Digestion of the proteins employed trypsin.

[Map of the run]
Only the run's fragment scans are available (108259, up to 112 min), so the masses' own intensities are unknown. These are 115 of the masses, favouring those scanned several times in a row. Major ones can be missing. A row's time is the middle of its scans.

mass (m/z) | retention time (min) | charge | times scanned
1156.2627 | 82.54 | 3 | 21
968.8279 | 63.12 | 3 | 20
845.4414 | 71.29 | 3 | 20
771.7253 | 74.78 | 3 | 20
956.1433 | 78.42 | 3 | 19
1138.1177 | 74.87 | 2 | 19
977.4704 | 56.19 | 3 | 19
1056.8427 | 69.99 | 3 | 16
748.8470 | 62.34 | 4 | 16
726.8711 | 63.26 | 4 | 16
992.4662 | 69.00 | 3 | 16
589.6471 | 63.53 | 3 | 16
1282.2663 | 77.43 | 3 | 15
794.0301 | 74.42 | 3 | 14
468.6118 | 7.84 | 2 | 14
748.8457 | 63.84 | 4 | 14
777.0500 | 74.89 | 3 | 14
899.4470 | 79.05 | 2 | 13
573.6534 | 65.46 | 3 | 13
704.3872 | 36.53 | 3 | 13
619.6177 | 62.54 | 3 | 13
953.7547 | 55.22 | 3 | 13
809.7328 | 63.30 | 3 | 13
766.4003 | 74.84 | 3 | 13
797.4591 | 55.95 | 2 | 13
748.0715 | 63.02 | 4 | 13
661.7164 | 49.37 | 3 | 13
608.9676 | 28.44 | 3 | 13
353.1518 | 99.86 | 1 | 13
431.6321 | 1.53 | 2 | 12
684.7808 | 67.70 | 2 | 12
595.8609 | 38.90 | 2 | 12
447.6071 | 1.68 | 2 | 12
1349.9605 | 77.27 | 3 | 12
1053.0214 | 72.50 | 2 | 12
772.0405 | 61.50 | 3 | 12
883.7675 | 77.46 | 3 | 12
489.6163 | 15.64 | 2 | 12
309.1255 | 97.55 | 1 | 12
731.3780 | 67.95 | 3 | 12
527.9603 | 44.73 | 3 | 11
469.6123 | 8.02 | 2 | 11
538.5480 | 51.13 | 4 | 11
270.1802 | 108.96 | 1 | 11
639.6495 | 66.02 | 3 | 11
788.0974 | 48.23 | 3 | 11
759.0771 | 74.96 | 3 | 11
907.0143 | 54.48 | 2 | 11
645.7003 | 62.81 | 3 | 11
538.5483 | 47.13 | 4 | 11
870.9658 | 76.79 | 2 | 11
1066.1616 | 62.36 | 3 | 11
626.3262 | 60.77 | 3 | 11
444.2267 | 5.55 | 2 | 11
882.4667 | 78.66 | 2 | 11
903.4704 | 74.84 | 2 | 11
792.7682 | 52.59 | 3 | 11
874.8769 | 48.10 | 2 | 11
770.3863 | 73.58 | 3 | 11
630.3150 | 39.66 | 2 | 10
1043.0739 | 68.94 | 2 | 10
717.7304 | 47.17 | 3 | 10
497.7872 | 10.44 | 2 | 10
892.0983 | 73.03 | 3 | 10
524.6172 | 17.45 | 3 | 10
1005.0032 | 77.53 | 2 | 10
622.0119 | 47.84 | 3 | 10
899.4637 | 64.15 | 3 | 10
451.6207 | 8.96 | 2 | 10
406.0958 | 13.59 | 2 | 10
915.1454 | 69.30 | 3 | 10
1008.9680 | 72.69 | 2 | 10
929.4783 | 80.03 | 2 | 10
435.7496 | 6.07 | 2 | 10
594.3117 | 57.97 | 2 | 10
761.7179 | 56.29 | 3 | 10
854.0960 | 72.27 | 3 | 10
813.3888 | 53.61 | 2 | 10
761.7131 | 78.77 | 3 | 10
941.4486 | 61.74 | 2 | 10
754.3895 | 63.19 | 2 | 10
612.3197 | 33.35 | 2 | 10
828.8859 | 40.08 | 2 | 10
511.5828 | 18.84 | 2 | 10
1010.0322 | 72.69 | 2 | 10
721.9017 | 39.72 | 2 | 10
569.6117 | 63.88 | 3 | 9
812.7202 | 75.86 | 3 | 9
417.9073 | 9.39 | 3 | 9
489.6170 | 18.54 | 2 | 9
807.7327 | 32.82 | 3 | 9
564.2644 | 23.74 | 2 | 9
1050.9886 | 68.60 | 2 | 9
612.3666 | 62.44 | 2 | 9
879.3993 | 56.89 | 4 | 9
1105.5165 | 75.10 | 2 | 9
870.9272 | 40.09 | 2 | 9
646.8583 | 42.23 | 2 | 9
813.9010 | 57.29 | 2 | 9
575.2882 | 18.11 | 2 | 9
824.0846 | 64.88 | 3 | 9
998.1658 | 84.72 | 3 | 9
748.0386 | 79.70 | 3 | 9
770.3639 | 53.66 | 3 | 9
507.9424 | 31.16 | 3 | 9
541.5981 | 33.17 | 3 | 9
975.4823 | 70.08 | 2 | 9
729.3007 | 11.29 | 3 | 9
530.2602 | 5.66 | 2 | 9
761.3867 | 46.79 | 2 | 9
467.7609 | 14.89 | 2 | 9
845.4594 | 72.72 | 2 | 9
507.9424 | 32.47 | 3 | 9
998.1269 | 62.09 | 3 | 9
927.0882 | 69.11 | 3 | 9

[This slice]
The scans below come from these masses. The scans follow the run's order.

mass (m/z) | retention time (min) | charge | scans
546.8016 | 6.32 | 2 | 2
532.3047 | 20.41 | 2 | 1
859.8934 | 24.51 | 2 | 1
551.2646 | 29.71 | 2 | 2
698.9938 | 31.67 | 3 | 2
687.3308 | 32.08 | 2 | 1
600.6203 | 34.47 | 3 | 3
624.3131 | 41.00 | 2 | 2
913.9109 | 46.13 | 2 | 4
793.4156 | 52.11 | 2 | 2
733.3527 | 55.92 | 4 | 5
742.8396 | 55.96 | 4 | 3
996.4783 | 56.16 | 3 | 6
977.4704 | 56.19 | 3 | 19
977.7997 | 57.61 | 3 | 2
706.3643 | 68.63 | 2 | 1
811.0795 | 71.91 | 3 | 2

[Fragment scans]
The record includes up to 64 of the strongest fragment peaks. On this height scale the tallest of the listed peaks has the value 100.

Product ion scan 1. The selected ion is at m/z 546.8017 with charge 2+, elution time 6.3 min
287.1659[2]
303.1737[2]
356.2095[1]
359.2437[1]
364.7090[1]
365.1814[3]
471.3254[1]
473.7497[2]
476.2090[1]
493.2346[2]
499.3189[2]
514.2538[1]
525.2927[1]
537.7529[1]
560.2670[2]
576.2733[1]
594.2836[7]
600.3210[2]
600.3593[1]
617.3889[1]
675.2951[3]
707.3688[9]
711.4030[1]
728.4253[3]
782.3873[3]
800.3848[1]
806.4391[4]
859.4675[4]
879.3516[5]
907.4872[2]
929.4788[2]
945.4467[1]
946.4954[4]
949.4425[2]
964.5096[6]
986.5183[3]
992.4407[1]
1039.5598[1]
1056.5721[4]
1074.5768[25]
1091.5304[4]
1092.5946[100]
Annotation: y3 (365.18), y4 (493.23), y5 (594.28), y6 (707.37), y7 (806.44), y8 (907.49), y9 (964.51), b3 (287.17), b5 (499.32), b6 (600.36), b7 (728.43), b7(2+) (364.71), b8 (859.47), b9 (946.50), b9(2+) (473.75), y4-NH3 (476.21), y5-H2O (576.27), b7-NH3 (711.40), b7-NH3(2+) (356.21), b9-NH3 (929.48), a5 (471.33), parent (1092.59)
Leading candidate: KGTVLTQMSK (0.99)

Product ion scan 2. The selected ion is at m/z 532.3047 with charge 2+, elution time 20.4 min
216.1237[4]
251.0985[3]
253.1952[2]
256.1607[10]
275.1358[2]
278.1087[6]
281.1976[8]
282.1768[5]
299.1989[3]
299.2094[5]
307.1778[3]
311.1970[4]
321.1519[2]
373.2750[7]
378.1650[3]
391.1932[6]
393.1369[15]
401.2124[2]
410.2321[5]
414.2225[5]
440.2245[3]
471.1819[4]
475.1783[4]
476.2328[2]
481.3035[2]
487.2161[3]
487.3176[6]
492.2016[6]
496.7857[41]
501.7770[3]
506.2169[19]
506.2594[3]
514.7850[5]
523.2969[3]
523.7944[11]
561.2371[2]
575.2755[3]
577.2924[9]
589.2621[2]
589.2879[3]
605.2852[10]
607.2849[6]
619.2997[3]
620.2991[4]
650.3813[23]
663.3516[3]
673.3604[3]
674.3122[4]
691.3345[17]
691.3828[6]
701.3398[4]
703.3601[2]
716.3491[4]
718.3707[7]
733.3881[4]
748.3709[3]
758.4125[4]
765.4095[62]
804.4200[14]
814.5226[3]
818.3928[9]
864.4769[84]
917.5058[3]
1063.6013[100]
Annotation: y3 (373.28), y4 (487.32), y5 (650.38), y6 (765.41), y7 (864.48), y8(2+) (496.79), b3 (299.21), b5 (577.29), b6 (691.33), b7 (804.42), b8 (917.51), y6-NH3 (748.37), b3-H2O (281.20), b3-NH3 (282.18), b6-NH3 (674.31), parent-H2O(2+) (523.30), parent-NH3(2+) (523.79), parent (1063.60), int(YN) (278.11), int(VDY) (378.17), int(YNL) (391.19), int(DYN) (393.14), int(VDYN) (492.20), int(DYNL) (506.22), int(KVDY) (506.26)
Leading candidate: AKVDYNLLK (0.99)

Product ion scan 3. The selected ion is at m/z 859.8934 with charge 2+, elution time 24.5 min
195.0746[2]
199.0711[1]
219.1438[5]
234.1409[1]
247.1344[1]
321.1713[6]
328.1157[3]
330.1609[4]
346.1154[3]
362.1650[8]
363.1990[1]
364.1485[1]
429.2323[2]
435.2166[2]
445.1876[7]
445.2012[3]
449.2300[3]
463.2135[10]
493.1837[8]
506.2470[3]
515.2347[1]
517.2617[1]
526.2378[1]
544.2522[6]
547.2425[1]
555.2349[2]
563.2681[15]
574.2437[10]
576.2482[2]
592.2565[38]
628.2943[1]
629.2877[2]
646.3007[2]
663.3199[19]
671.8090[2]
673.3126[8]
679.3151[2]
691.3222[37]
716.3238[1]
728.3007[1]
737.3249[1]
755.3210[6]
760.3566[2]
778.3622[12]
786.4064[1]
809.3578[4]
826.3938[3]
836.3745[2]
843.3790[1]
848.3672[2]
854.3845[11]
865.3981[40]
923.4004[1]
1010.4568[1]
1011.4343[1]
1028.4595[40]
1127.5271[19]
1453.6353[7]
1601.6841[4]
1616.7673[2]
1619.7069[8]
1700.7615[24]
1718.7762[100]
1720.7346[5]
Annotation: y2 (234.14), y3 (321.17), y4 (449.23), y5 (506.25), y6 (563.27), y8 (778.36), y9 (865.40), y10 (1028.46), y11 (1127.53), y13(2+) (679.32), y15 (1619.71), b3 (362.17), b4 (463.21), b5 (592.26), b6 (691.32), b7 (854.38), y7-H2O (646.30), y8-H2O (760.36), y9-NH3 (848.37), y10-H2O (1010.46), y10-NH3 (1011.43), y14-NH3(2+) (728.30), y15-H2O (1601.68), b4-H2O (445.20), b5-H2O (574.24), b6-H2O (673.31), b7-H2O (836.37), b8-H2O (923.40), a2 (219.14), a4 (435.22), a7 (826.39), parent (1718.78), int(TEV) (330.16), int(FDT) (364.15), int(DTEV) (445.19)
Leading candidate: VFDTEVYSNTGGQSSK (0.99)

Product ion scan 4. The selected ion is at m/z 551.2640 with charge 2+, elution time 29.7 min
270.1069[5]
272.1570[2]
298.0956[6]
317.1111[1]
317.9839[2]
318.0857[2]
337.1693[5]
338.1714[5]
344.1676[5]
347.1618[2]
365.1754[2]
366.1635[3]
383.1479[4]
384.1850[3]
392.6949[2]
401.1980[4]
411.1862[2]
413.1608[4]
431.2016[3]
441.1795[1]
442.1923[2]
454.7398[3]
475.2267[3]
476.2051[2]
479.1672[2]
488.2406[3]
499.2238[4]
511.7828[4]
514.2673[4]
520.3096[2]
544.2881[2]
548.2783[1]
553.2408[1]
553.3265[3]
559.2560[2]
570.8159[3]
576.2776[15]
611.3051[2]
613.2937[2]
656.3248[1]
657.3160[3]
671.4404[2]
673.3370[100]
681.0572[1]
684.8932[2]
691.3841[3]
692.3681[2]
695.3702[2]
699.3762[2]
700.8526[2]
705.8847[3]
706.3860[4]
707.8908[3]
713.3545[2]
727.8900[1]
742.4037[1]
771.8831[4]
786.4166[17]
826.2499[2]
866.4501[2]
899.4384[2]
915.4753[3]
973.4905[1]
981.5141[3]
Annotation: y3 (475.23), y4 (576.28), y5 (673.34), y5(2+) (337.17), y6 (786.42), y7 (915.48), y2-NH3 (344.17), y4-NH3 (559.26), y5-NH3 (656.32), b3-H2O (298.10), b4-H2O (411.19), int(PTNW) (499.22)
Leading candidate: EGELPTNWR (0.80); alternatively something unlisted (0.20)

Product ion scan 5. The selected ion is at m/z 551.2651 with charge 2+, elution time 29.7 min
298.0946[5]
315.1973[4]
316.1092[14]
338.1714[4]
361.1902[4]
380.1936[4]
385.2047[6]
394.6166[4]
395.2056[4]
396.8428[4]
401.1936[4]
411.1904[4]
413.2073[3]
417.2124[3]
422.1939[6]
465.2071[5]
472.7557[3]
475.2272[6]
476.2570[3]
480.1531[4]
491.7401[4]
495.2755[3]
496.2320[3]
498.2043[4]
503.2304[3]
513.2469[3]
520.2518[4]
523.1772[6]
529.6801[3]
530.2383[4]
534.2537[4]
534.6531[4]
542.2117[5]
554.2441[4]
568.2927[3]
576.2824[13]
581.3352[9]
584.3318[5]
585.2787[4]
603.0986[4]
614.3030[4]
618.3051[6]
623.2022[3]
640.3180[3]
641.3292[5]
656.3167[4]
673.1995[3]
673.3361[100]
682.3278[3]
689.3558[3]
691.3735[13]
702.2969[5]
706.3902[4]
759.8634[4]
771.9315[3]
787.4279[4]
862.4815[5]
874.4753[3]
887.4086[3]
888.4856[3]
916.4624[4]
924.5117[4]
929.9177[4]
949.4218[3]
Annotation: none made
Leading candidate: not identified

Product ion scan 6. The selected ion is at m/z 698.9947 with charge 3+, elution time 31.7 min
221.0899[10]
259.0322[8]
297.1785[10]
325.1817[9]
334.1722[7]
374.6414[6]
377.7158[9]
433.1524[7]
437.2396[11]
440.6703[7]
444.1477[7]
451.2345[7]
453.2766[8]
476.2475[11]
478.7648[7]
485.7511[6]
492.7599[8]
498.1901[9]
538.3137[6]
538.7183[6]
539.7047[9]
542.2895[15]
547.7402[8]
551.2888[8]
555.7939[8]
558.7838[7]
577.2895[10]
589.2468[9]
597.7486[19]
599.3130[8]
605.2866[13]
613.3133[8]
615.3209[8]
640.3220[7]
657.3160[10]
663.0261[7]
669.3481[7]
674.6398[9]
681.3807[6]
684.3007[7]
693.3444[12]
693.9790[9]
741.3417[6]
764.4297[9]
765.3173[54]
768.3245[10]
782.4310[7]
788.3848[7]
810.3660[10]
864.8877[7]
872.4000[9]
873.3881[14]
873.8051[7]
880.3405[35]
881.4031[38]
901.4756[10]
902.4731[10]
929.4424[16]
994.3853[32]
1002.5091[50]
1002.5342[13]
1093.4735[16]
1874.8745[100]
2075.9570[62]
Annotation: y4 (476.25), y5 (605.29), y6 (765.32), y7 (880.34), y7(2+) (440.67), y8 (994.39), y9 (1093.47), y10(2+) (597.75), y16(2+) (881.40), y17 (1874.87), b2 (221.09), b3 (334.17), b5 (577.29), b8 (788.38), b9 (901.48), b9(2+) (451.23), b10 (1002.53), b11(2+) (551.29), b15(2+) (810.37), y6-NH3(2+) (374.64), y9-NH3(2+) (538.72), y10-NH3(2+) (589.25), y16-H2O(2+) (872.40), y17-NH3(2+) (929.44), b6-NH3 (657.32), b10-H2O(2+) (492.76), b11-H2O(2+) (542.29), b12-H2O(2+) (599.31), b9 13C (902.47)
Leading candidate: GYIDKPGGITVNDC(cam)EDVSR (0.99)

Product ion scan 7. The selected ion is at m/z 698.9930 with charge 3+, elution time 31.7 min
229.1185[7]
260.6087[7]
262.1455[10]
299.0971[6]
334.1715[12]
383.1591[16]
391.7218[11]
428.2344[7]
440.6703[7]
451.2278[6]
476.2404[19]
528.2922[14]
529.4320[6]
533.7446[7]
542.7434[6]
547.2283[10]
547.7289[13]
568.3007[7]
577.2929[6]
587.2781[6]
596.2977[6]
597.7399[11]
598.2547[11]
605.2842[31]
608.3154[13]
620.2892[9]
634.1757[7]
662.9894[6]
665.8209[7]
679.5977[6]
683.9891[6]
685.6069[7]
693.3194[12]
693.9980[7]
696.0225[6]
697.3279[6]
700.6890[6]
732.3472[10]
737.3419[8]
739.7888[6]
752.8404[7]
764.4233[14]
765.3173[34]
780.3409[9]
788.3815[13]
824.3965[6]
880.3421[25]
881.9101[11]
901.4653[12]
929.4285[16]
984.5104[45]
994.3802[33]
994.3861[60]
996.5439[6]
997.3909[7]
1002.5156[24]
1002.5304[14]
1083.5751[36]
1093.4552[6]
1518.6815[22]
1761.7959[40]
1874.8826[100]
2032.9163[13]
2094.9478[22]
The same precursor as scan 6 and at about the same time. Recurring here: scan 6's y5, y6, y7, y7(2+), y8, y9, y10(2+) and y17.
Annotation: y2 (262.15), y4 (476.24), y5 (605.28), y6 (765.32), y6(2+) (383.16), y7 (880.34), y7(2+) (440.67), y8 (994.39), y9 (1093.46), y9(2+) (547.23), y10(2+) (597.74), y14 (1518.68), y16 (1761.80), y17 (1874.88), b3 (334.17), b5 (577.29), b8 (788.38), b9 (901.47), b10 (1002.53), b12(2+) (608.32), b13(2+) (665.82), y5-H2O (587.28), y17-NH3(2+) (929.43), b10-H2O (984.51), b11-H2O (1083.58), b14-NH3(2+) (737.34), parent-NH3(3+) (693.32), parent (2094.95), int(ID) (229.12), y9(2+) 13C (547.73)
Leading candidate: GYIDKPGGITVNDC(cam)EDVSR (0.99)

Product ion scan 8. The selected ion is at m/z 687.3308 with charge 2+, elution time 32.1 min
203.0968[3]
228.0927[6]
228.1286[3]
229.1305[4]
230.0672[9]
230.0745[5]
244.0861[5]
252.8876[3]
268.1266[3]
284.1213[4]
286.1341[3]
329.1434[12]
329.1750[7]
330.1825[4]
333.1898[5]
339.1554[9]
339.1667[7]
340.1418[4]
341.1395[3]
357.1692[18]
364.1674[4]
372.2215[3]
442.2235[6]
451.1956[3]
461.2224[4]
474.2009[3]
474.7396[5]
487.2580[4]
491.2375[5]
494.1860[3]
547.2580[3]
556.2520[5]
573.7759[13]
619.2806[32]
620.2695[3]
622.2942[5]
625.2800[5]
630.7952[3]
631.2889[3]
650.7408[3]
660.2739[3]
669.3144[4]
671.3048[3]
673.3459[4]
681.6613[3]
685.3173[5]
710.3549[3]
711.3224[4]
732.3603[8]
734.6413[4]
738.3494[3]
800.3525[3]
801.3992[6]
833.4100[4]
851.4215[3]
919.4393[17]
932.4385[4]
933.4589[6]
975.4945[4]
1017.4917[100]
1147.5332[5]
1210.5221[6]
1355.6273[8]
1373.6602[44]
Annotation: y2 (333.19), y5 (619.28), y6 (732.36), y7 (833.41), y9 (1017.49), y10(2+) (573.78), y11(2+) (630.80), b3 (357.17), b3-H2O (339.17), b6-NH3 (625.28), b11-NH3 (1210.52), a3 (329.18), parent (1373.66)
Leading candidate: INEPSTLGDNWK (0.99)

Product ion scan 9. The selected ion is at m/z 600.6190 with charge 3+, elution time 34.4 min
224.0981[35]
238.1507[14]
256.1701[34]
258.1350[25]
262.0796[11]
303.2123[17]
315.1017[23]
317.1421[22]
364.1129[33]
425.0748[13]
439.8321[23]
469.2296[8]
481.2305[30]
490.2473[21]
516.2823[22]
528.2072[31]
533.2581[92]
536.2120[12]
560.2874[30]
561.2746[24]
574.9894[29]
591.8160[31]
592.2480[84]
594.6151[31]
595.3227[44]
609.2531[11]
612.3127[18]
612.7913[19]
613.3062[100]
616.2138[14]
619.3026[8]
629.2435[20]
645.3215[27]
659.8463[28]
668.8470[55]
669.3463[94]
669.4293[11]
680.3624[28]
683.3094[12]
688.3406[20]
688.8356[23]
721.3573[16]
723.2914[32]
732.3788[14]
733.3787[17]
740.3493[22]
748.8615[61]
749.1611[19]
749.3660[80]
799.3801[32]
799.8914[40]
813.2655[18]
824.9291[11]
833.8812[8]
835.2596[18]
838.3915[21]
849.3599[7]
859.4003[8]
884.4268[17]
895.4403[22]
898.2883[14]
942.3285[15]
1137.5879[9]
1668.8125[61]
Annotation: y2 (303.21), y4 (595.32), y5 (732.38), y6 (895.44), y9(2+) (612.31), y10(2+) (668.85), y11(2+) (748.86), y12(2+) (799.38), y13 (1668.81), y8-NH3(2+) (560.29), y10-H2O(2+) (659.85), y11-NH3(2+) (740.35), parent-H2O(3+) (594.62), y11(2+) 13C (749.37)
Leading candidate: MATC(cam)LSQLYHEYKR (0.99)

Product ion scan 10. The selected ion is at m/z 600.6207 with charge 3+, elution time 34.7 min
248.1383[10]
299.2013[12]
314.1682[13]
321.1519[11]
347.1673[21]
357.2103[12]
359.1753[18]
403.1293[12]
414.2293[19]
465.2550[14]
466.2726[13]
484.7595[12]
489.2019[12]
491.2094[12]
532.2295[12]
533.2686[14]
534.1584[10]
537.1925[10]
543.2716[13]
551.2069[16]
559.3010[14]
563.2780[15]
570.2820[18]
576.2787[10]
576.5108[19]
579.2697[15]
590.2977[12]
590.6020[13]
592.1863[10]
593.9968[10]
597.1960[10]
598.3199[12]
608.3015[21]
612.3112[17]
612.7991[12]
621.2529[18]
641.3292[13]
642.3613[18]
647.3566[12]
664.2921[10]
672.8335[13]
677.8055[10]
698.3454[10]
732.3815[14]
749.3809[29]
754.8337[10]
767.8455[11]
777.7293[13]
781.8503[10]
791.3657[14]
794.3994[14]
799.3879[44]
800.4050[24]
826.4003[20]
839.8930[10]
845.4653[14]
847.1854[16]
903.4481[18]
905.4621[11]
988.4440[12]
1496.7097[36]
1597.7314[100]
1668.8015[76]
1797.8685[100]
The same precursor as scan 9 and at about the same time. Shared peaks include that scan's y5, y9(2+), y12(2+) and y13.
Annotation: y3 (466.27), y5 (732.38), y9(2+) (612.31), y11 (1496.71), y12(2+) (799.39), y13 (1668.80), b6 (664.29), y13-NH3(2+) (826.40)
Leading candidate: MATC(cam)LSQLYHEYKR (0.99)

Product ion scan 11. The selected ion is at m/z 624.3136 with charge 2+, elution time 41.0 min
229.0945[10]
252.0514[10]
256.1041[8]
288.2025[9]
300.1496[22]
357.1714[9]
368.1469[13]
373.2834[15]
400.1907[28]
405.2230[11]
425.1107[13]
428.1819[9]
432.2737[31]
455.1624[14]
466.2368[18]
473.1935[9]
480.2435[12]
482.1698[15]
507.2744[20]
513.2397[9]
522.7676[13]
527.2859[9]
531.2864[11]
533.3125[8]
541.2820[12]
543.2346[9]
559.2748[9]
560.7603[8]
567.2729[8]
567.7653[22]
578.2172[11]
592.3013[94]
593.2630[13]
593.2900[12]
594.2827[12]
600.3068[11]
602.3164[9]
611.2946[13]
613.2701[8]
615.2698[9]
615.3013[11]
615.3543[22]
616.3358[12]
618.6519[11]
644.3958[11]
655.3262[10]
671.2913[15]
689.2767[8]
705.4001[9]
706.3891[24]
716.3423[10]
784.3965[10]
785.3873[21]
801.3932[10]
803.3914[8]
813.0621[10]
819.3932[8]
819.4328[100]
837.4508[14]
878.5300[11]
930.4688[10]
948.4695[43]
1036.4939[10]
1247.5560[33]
Annotation: y4 (432.27), y5 (592.30), y6 (705.40), y7 (819.43), y8 (948.47), y9(2+) (531.29), b3 (300.15), b5 (543.23), y8-H2O (930.47), y8-NH3(2+) (466.24), y9-NH3(2+) (522.77), parent-H2O(2+) (615.30), int(LEN) (357.17)
Leading candidate: ADLENIC(cam)ATLK (0.99)

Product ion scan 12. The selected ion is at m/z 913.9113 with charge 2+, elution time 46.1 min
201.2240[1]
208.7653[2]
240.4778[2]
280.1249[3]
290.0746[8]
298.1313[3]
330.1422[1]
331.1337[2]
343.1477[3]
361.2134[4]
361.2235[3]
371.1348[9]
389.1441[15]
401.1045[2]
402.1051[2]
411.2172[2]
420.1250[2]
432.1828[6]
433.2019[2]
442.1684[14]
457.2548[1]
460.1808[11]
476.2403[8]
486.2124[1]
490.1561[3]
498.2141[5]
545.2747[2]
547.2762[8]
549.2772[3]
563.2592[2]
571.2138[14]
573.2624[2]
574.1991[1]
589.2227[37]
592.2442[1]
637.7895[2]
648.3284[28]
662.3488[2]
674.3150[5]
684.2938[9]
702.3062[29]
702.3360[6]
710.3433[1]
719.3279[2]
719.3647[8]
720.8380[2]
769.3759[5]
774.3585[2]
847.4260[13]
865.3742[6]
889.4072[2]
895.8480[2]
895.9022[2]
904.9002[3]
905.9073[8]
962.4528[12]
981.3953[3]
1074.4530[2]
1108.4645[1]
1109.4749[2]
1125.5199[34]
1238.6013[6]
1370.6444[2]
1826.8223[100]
Annotation: y3 (361.22), y4 (476.24), y5 (547.28), y6 (648.33), y7 (719.36), y8 (847.43), y9 (962.45), y10 (1125.52), y10(2+) (563.26), y11 (1238.60), y14(2+) (769.38), b3 (389.14), b4 (460.18), b5 (589.22), b6 (702.31), b7 (865.37), b9 (1108.46), y7-NH3 (702.34), b3-H2O (371.13), b4-H2O (442.17), b5-H2O (571.21), b6-H2O (684.29), a6 (674.32), parent-H2O(2+) (904.90), parent (1826.82), b9 13C (1109.47)
Leading candidate: EC(cam)VAEIYDQATADSVR (0.99)

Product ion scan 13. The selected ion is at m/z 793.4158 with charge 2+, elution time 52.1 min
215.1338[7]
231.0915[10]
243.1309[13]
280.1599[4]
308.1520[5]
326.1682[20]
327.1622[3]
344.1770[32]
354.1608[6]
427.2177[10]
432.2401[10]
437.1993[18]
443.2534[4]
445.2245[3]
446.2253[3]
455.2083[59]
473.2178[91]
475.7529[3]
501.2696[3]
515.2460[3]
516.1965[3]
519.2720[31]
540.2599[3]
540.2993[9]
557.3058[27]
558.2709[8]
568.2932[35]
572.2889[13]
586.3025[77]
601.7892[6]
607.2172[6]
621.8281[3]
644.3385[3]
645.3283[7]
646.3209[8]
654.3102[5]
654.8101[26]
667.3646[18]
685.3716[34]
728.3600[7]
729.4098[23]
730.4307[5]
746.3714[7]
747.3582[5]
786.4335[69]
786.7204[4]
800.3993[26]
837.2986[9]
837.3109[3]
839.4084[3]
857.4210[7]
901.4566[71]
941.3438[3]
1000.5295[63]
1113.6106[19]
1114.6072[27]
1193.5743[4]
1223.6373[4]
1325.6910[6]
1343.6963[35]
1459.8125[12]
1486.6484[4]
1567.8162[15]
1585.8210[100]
Annotation: y4 (432.24), y5 (519.27), y7 (729.41), y8 (786.43), y9 (901.46), y10 (1000.53), y11 (1113.61), y11(2+) (557.31), y12(2+) (621.83), y13 (1343.70), b2 (243.13), b3 (344.18), b4 (473.22), b5 (586.30), b6 (685.37), b7 (800.40), b8 (857.42), y5-H2O (501.27), y13-H2O (1325.69), b3-H2O (326.17), b4-H2O (455.21), b5-H2O (568.29), b6-H2O (667.36), b8-H2O (839.41), b12-H2O (1193.57), a2 (215.13), a4 (445.22), parent (1585.82)
Leading candidate: EITEIVDGPISGEVK (0.99)

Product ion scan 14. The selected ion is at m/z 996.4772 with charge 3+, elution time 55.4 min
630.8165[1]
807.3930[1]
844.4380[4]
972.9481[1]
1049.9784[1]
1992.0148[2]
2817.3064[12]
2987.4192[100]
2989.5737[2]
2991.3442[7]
Annotation: y7 (844.44), y11(2+) (630.82), parent (2987.42)
Leading candidate: (cam)-GLPAFGIYGHDVQEADDTSIPEDVKEK (0.15); alternatively GLPAFGIYGH(cam)DVQEADDTSIPEDVKEK (0.10); alternatively something unlisted (0.75)
The doubt is over which residue is modified.

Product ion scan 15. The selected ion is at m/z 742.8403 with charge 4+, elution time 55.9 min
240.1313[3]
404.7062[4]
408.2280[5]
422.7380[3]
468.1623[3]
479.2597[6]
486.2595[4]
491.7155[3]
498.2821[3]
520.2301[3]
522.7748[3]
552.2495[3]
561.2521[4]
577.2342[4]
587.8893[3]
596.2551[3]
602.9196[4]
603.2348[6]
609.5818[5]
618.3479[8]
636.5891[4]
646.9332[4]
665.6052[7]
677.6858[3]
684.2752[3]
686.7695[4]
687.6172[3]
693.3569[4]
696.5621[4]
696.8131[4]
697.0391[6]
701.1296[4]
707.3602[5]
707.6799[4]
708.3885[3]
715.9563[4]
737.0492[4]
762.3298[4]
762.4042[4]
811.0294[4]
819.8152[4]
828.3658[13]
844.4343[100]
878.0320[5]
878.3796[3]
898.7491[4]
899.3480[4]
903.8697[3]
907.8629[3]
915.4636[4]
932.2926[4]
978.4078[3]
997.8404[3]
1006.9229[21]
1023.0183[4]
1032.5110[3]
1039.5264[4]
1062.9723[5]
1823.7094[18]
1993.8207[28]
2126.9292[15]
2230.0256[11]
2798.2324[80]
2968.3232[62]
Annotation: y5 (618.35), y7 (844.43), y8(2+) (479.26), y9(2+) (522.77), y17(2+) (978.41), y22(3+) (828.37), y25 (2798.23), b5 (486.26), b17 (1823.71), b20(2+) (1062.97), b17-NH3(2+) (903.87), b19-H2O (1993.82), parent (2968.32)
Leading candidate: GLPAFGIYGHDVQEADDTSIPEDVKEK with a calcium ion in place of two protons (+37.947 Da); the site is not settled (0.40); alternatively something unlisted (0.60)

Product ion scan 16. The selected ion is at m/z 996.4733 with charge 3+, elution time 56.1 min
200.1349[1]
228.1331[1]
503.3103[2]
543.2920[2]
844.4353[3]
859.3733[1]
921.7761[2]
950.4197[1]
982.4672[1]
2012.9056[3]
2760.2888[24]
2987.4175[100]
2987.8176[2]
Annotation: y4 (503.31), y7 (844.44), y25 (2760.29), b2 (228.13), b5 (543.29), b19-H2O (2012.91), parent (2987.42)
Leading candidate: (cam)-GLPAFGIYGHDVQEADDTSIPEDVKEK (0.35); alternatively something unlisted (0.65)

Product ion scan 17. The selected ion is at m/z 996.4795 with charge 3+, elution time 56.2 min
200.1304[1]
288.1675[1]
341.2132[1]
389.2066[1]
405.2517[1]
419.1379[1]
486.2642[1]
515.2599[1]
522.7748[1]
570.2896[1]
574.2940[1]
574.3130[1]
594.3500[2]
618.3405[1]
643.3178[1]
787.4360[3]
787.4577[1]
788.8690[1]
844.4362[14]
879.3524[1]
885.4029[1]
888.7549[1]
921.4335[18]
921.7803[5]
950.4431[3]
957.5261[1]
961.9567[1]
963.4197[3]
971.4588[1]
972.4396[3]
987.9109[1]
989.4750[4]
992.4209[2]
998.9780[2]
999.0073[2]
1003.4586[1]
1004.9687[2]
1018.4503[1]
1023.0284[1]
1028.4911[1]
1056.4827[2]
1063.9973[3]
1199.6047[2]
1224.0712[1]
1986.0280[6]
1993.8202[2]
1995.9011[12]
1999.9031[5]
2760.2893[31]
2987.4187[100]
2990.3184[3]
Annotation: none made
Leading candidate: no peptide assigned

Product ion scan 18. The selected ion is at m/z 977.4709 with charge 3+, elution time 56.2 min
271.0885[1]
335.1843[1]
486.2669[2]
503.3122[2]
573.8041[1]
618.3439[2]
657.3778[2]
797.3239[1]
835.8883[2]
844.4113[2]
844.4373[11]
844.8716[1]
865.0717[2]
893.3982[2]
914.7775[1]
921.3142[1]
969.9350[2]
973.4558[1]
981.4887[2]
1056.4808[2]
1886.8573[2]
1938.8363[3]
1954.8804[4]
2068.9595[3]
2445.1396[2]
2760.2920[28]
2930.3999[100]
Annotation: y4 (503.31), y5 (618.34), y7 (844.44), y19(2+) (1056.48), y22 (2445.14), y25 (2760.29), b5 (486.27), b16(2+) (835.89), b17(2+) (893.40), b18 (1886.86), b20-H2O (2068.96), parent (2930.40)
Leading candidate: GLPAFGIYGHDVQEADDTSIPEDVKEK (0.90)

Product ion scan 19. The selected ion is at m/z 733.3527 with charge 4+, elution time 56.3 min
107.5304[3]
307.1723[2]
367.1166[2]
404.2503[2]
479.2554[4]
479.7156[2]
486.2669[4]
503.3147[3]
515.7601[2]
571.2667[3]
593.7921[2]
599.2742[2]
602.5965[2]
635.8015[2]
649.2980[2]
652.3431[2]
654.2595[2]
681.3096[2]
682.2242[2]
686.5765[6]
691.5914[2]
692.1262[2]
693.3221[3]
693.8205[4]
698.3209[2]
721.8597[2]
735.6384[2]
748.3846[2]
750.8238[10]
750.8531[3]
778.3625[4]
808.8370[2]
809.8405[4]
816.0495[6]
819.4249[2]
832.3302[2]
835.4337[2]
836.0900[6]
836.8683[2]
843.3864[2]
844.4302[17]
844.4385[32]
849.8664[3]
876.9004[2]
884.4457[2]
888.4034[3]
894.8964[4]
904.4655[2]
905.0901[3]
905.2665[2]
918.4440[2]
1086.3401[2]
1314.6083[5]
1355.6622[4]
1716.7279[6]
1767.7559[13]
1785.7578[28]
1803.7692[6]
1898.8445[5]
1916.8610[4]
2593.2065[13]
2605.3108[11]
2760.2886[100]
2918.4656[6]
The same neutral mass as scan 18, at another charge and at about the same time. The peaks in common include that scan's b5, y4, y7 and y25.
Annotation: y3 (404.25), y4 (503.31), y7 (844.44), y8(2+) (479.26), y24(3+) (888.40), y25 (2760.29), b5 (486.27), b8 (819.42), b13 (1355.66), b15(2+) (778.36), b17 (1785.76), y15-H2O(2+) (843.39), b17-H2O (1767.76)
Leading candidate: GLPAFGIYGHDVQEADDTSIPEDVKEK (0.90)

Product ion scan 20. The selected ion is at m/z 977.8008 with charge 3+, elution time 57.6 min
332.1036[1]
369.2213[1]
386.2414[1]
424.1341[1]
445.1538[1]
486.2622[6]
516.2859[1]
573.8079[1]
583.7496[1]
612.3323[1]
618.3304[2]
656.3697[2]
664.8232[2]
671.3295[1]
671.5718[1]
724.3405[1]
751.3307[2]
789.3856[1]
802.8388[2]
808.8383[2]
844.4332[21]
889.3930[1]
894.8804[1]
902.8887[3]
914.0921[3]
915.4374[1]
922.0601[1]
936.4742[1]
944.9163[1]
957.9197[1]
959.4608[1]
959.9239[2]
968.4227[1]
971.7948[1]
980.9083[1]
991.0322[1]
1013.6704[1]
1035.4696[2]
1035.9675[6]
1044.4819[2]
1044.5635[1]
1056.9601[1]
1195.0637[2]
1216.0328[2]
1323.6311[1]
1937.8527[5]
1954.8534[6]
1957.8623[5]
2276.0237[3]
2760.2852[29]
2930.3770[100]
Annotation: y5 (618.33), y7 (844.43), y9 (1044.56), y17(2+) (959.46), y25 (2760.29), b5 (486.26), b7 (656.37), y3-H2O (386.24), y24-NH3(2+) (1323.63), b20-NH3(2+) (1035.47), parent-NH3(3+) (971.79), parent (2930.38), int(DDT) (332.10), b20-NH3(2+) 13C (1035.97)
Leading candidate: GLPAFGIYGHDVQEADDTSIPEDVKEK isolated at M+1 (0.30); alternatively GLPAFGIYGHDVQ(deam)EADDTSIPEDVKEK (0.15); alternatively something unlisted (0.55)
Deamidation and a 13C precursor both add about 1 Da.

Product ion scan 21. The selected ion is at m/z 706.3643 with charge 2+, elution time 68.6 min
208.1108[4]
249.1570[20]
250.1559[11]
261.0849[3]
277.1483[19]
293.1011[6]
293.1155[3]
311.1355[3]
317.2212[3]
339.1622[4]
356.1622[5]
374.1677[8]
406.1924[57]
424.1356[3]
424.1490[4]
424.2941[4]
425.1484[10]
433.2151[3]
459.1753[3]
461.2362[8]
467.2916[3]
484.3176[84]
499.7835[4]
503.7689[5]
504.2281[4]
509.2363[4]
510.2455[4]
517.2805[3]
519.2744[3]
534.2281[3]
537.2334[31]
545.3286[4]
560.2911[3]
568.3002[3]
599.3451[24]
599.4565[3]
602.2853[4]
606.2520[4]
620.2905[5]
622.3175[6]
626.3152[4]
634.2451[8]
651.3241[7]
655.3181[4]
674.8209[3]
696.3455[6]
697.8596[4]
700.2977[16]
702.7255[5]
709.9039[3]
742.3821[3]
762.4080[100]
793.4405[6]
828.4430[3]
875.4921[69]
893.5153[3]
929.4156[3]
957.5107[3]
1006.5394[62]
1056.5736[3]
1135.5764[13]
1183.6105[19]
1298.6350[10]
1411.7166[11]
Annotation: y4 (484.32), y5 (599.35), y6 (762.41), y7 (875.49), y8 (1006.54), y8(2+) (503.77), y9 (1135.58), y10 (1298.64), b2 (277.15), b3 (406.19), b4 (537.23), y4-NH3 (467.29), a2 (249.16), a4 (509.24), parent (1411.72), int(YEM) (424.15)
Leading candidate: LYEMIYDPLVR (0.99)

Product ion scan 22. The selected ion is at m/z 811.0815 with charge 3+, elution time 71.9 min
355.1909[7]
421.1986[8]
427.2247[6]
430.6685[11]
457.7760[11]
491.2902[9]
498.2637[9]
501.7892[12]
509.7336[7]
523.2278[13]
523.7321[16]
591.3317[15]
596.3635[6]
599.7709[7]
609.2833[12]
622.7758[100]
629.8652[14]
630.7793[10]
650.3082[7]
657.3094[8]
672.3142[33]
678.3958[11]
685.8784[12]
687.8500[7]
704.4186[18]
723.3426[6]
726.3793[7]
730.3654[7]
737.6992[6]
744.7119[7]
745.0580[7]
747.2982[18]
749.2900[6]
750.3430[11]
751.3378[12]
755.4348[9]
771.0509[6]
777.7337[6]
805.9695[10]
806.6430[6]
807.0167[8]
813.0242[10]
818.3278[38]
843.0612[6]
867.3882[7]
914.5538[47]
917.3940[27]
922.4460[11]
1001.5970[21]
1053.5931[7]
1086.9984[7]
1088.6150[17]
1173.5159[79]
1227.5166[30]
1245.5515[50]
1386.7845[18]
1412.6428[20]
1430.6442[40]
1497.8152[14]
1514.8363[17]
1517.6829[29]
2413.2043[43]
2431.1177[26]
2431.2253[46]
Annotation: y5 (591.33), y6 (704.42), y8 (914.55), y8(2+) (457.78), y9 (1001.60), y10 (1088.62), y12(2+) (629.87), y13 (1386.78), y14 (1514.84), b7 (747.30), b8 (818.33), b9 (917.39), b10(2+) (523.23), b11 (1173.52), b12(2+) (622.78), b13(2+) (672.31), b14 (1430.64), b15 (1517.68), y14-NH3 (1497.82), b12-NH3 (1227.52), b14-H2O (1412.64), b15-H2O(2+) (750.34), parent (2431.23), int(AVQQ) (427.22), b10(2+) 13C (523.73)
Leading candidate: GDDKAMEAVQQAVSSPLLETTIK (0.99)

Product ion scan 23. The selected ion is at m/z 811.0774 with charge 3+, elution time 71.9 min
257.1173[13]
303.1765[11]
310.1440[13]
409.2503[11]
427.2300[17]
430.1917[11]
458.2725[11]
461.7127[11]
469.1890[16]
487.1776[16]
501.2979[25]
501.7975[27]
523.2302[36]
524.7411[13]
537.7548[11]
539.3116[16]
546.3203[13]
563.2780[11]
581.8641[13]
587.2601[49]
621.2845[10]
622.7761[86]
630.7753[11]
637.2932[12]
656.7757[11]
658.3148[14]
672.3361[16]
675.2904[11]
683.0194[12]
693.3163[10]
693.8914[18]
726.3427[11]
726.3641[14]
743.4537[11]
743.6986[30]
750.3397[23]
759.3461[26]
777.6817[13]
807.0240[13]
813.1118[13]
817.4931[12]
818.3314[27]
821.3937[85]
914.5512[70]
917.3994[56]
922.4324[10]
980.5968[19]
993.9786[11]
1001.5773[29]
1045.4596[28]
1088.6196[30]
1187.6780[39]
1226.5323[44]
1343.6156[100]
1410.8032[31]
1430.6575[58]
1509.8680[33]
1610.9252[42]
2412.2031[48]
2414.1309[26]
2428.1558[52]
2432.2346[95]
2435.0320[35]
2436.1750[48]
The same precursor as scan 22 and at about the same time. Recurring here: scan 22's b8, b9, b10(2+), b12(2+), b14, y8, y9 and y10.
Annotation: y7 (817.49), y7(2+) (409.25), y8 (914.55), y9 (1001.58), y9(2+) (501.30), y10 (1088.62), y11 (1187.68), y13(2+) (693.89), b8 (818.33), b9 (917.40), b10 (1045.46), b10(2+) (523.23), b11(2+) (587.26), b12(2+) (622.78), b13 (1343.62), b14 (1430.66), b15(2+) (759.35), b12-H2O (1226.53), b15-H2O(2+) (750.34), int(AVQQ) (427.23), int(DDKA) (430.19), y9(2+) 13C (501.80)
Leading candidate: GDDKAMEAVQQAVSSPLLETTIK (0.90)

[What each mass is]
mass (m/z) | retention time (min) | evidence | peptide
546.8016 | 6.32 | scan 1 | KGTVLTQMSK
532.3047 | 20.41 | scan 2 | AKVDYNLLK
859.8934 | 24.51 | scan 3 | VFDTEVYSNTGGQSSK
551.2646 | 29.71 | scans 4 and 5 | EGELPTNWR (uncertain)
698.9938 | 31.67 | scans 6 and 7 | GYIDKPGGITVNDC(cam)EDVSR
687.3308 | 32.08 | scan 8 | INEPSTLGDNWK
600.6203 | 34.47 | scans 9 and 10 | MATC(cam)LSQLYHEYKR
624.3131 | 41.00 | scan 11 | ADLENIC(cam)ATLK
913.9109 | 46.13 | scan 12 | EC(cam)VAEIYDQATADSVR
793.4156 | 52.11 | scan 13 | EITEIVDGPISGEVK
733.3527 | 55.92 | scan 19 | GLPAFGIYGHDVQEADDTSIPEDVKEK
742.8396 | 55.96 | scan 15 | GLPAFGIYGHDVQEADDTSIPEDVKEK and a calcium ion in place of two protons (+37.947 Da), position not fixed by the fragments (only a guess)
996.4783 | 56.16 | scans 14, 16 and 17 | (cam)-GLPAFGIYGHDVQEADDTSIPEDVKEK (only a guess)
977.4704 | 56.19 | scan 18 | GLPAFGIYGHDVQEADDTSIPEDVKEK
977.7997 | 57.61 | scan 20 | GLPAFGIYGHDVQEADDTSIPEDVKEK isolated at M+1 (only a guess)
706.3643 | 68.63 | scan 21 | LYEMIYDPLVR
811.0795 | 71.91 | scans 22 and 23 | GDDKAMEAVQQAVSSPLLETTIK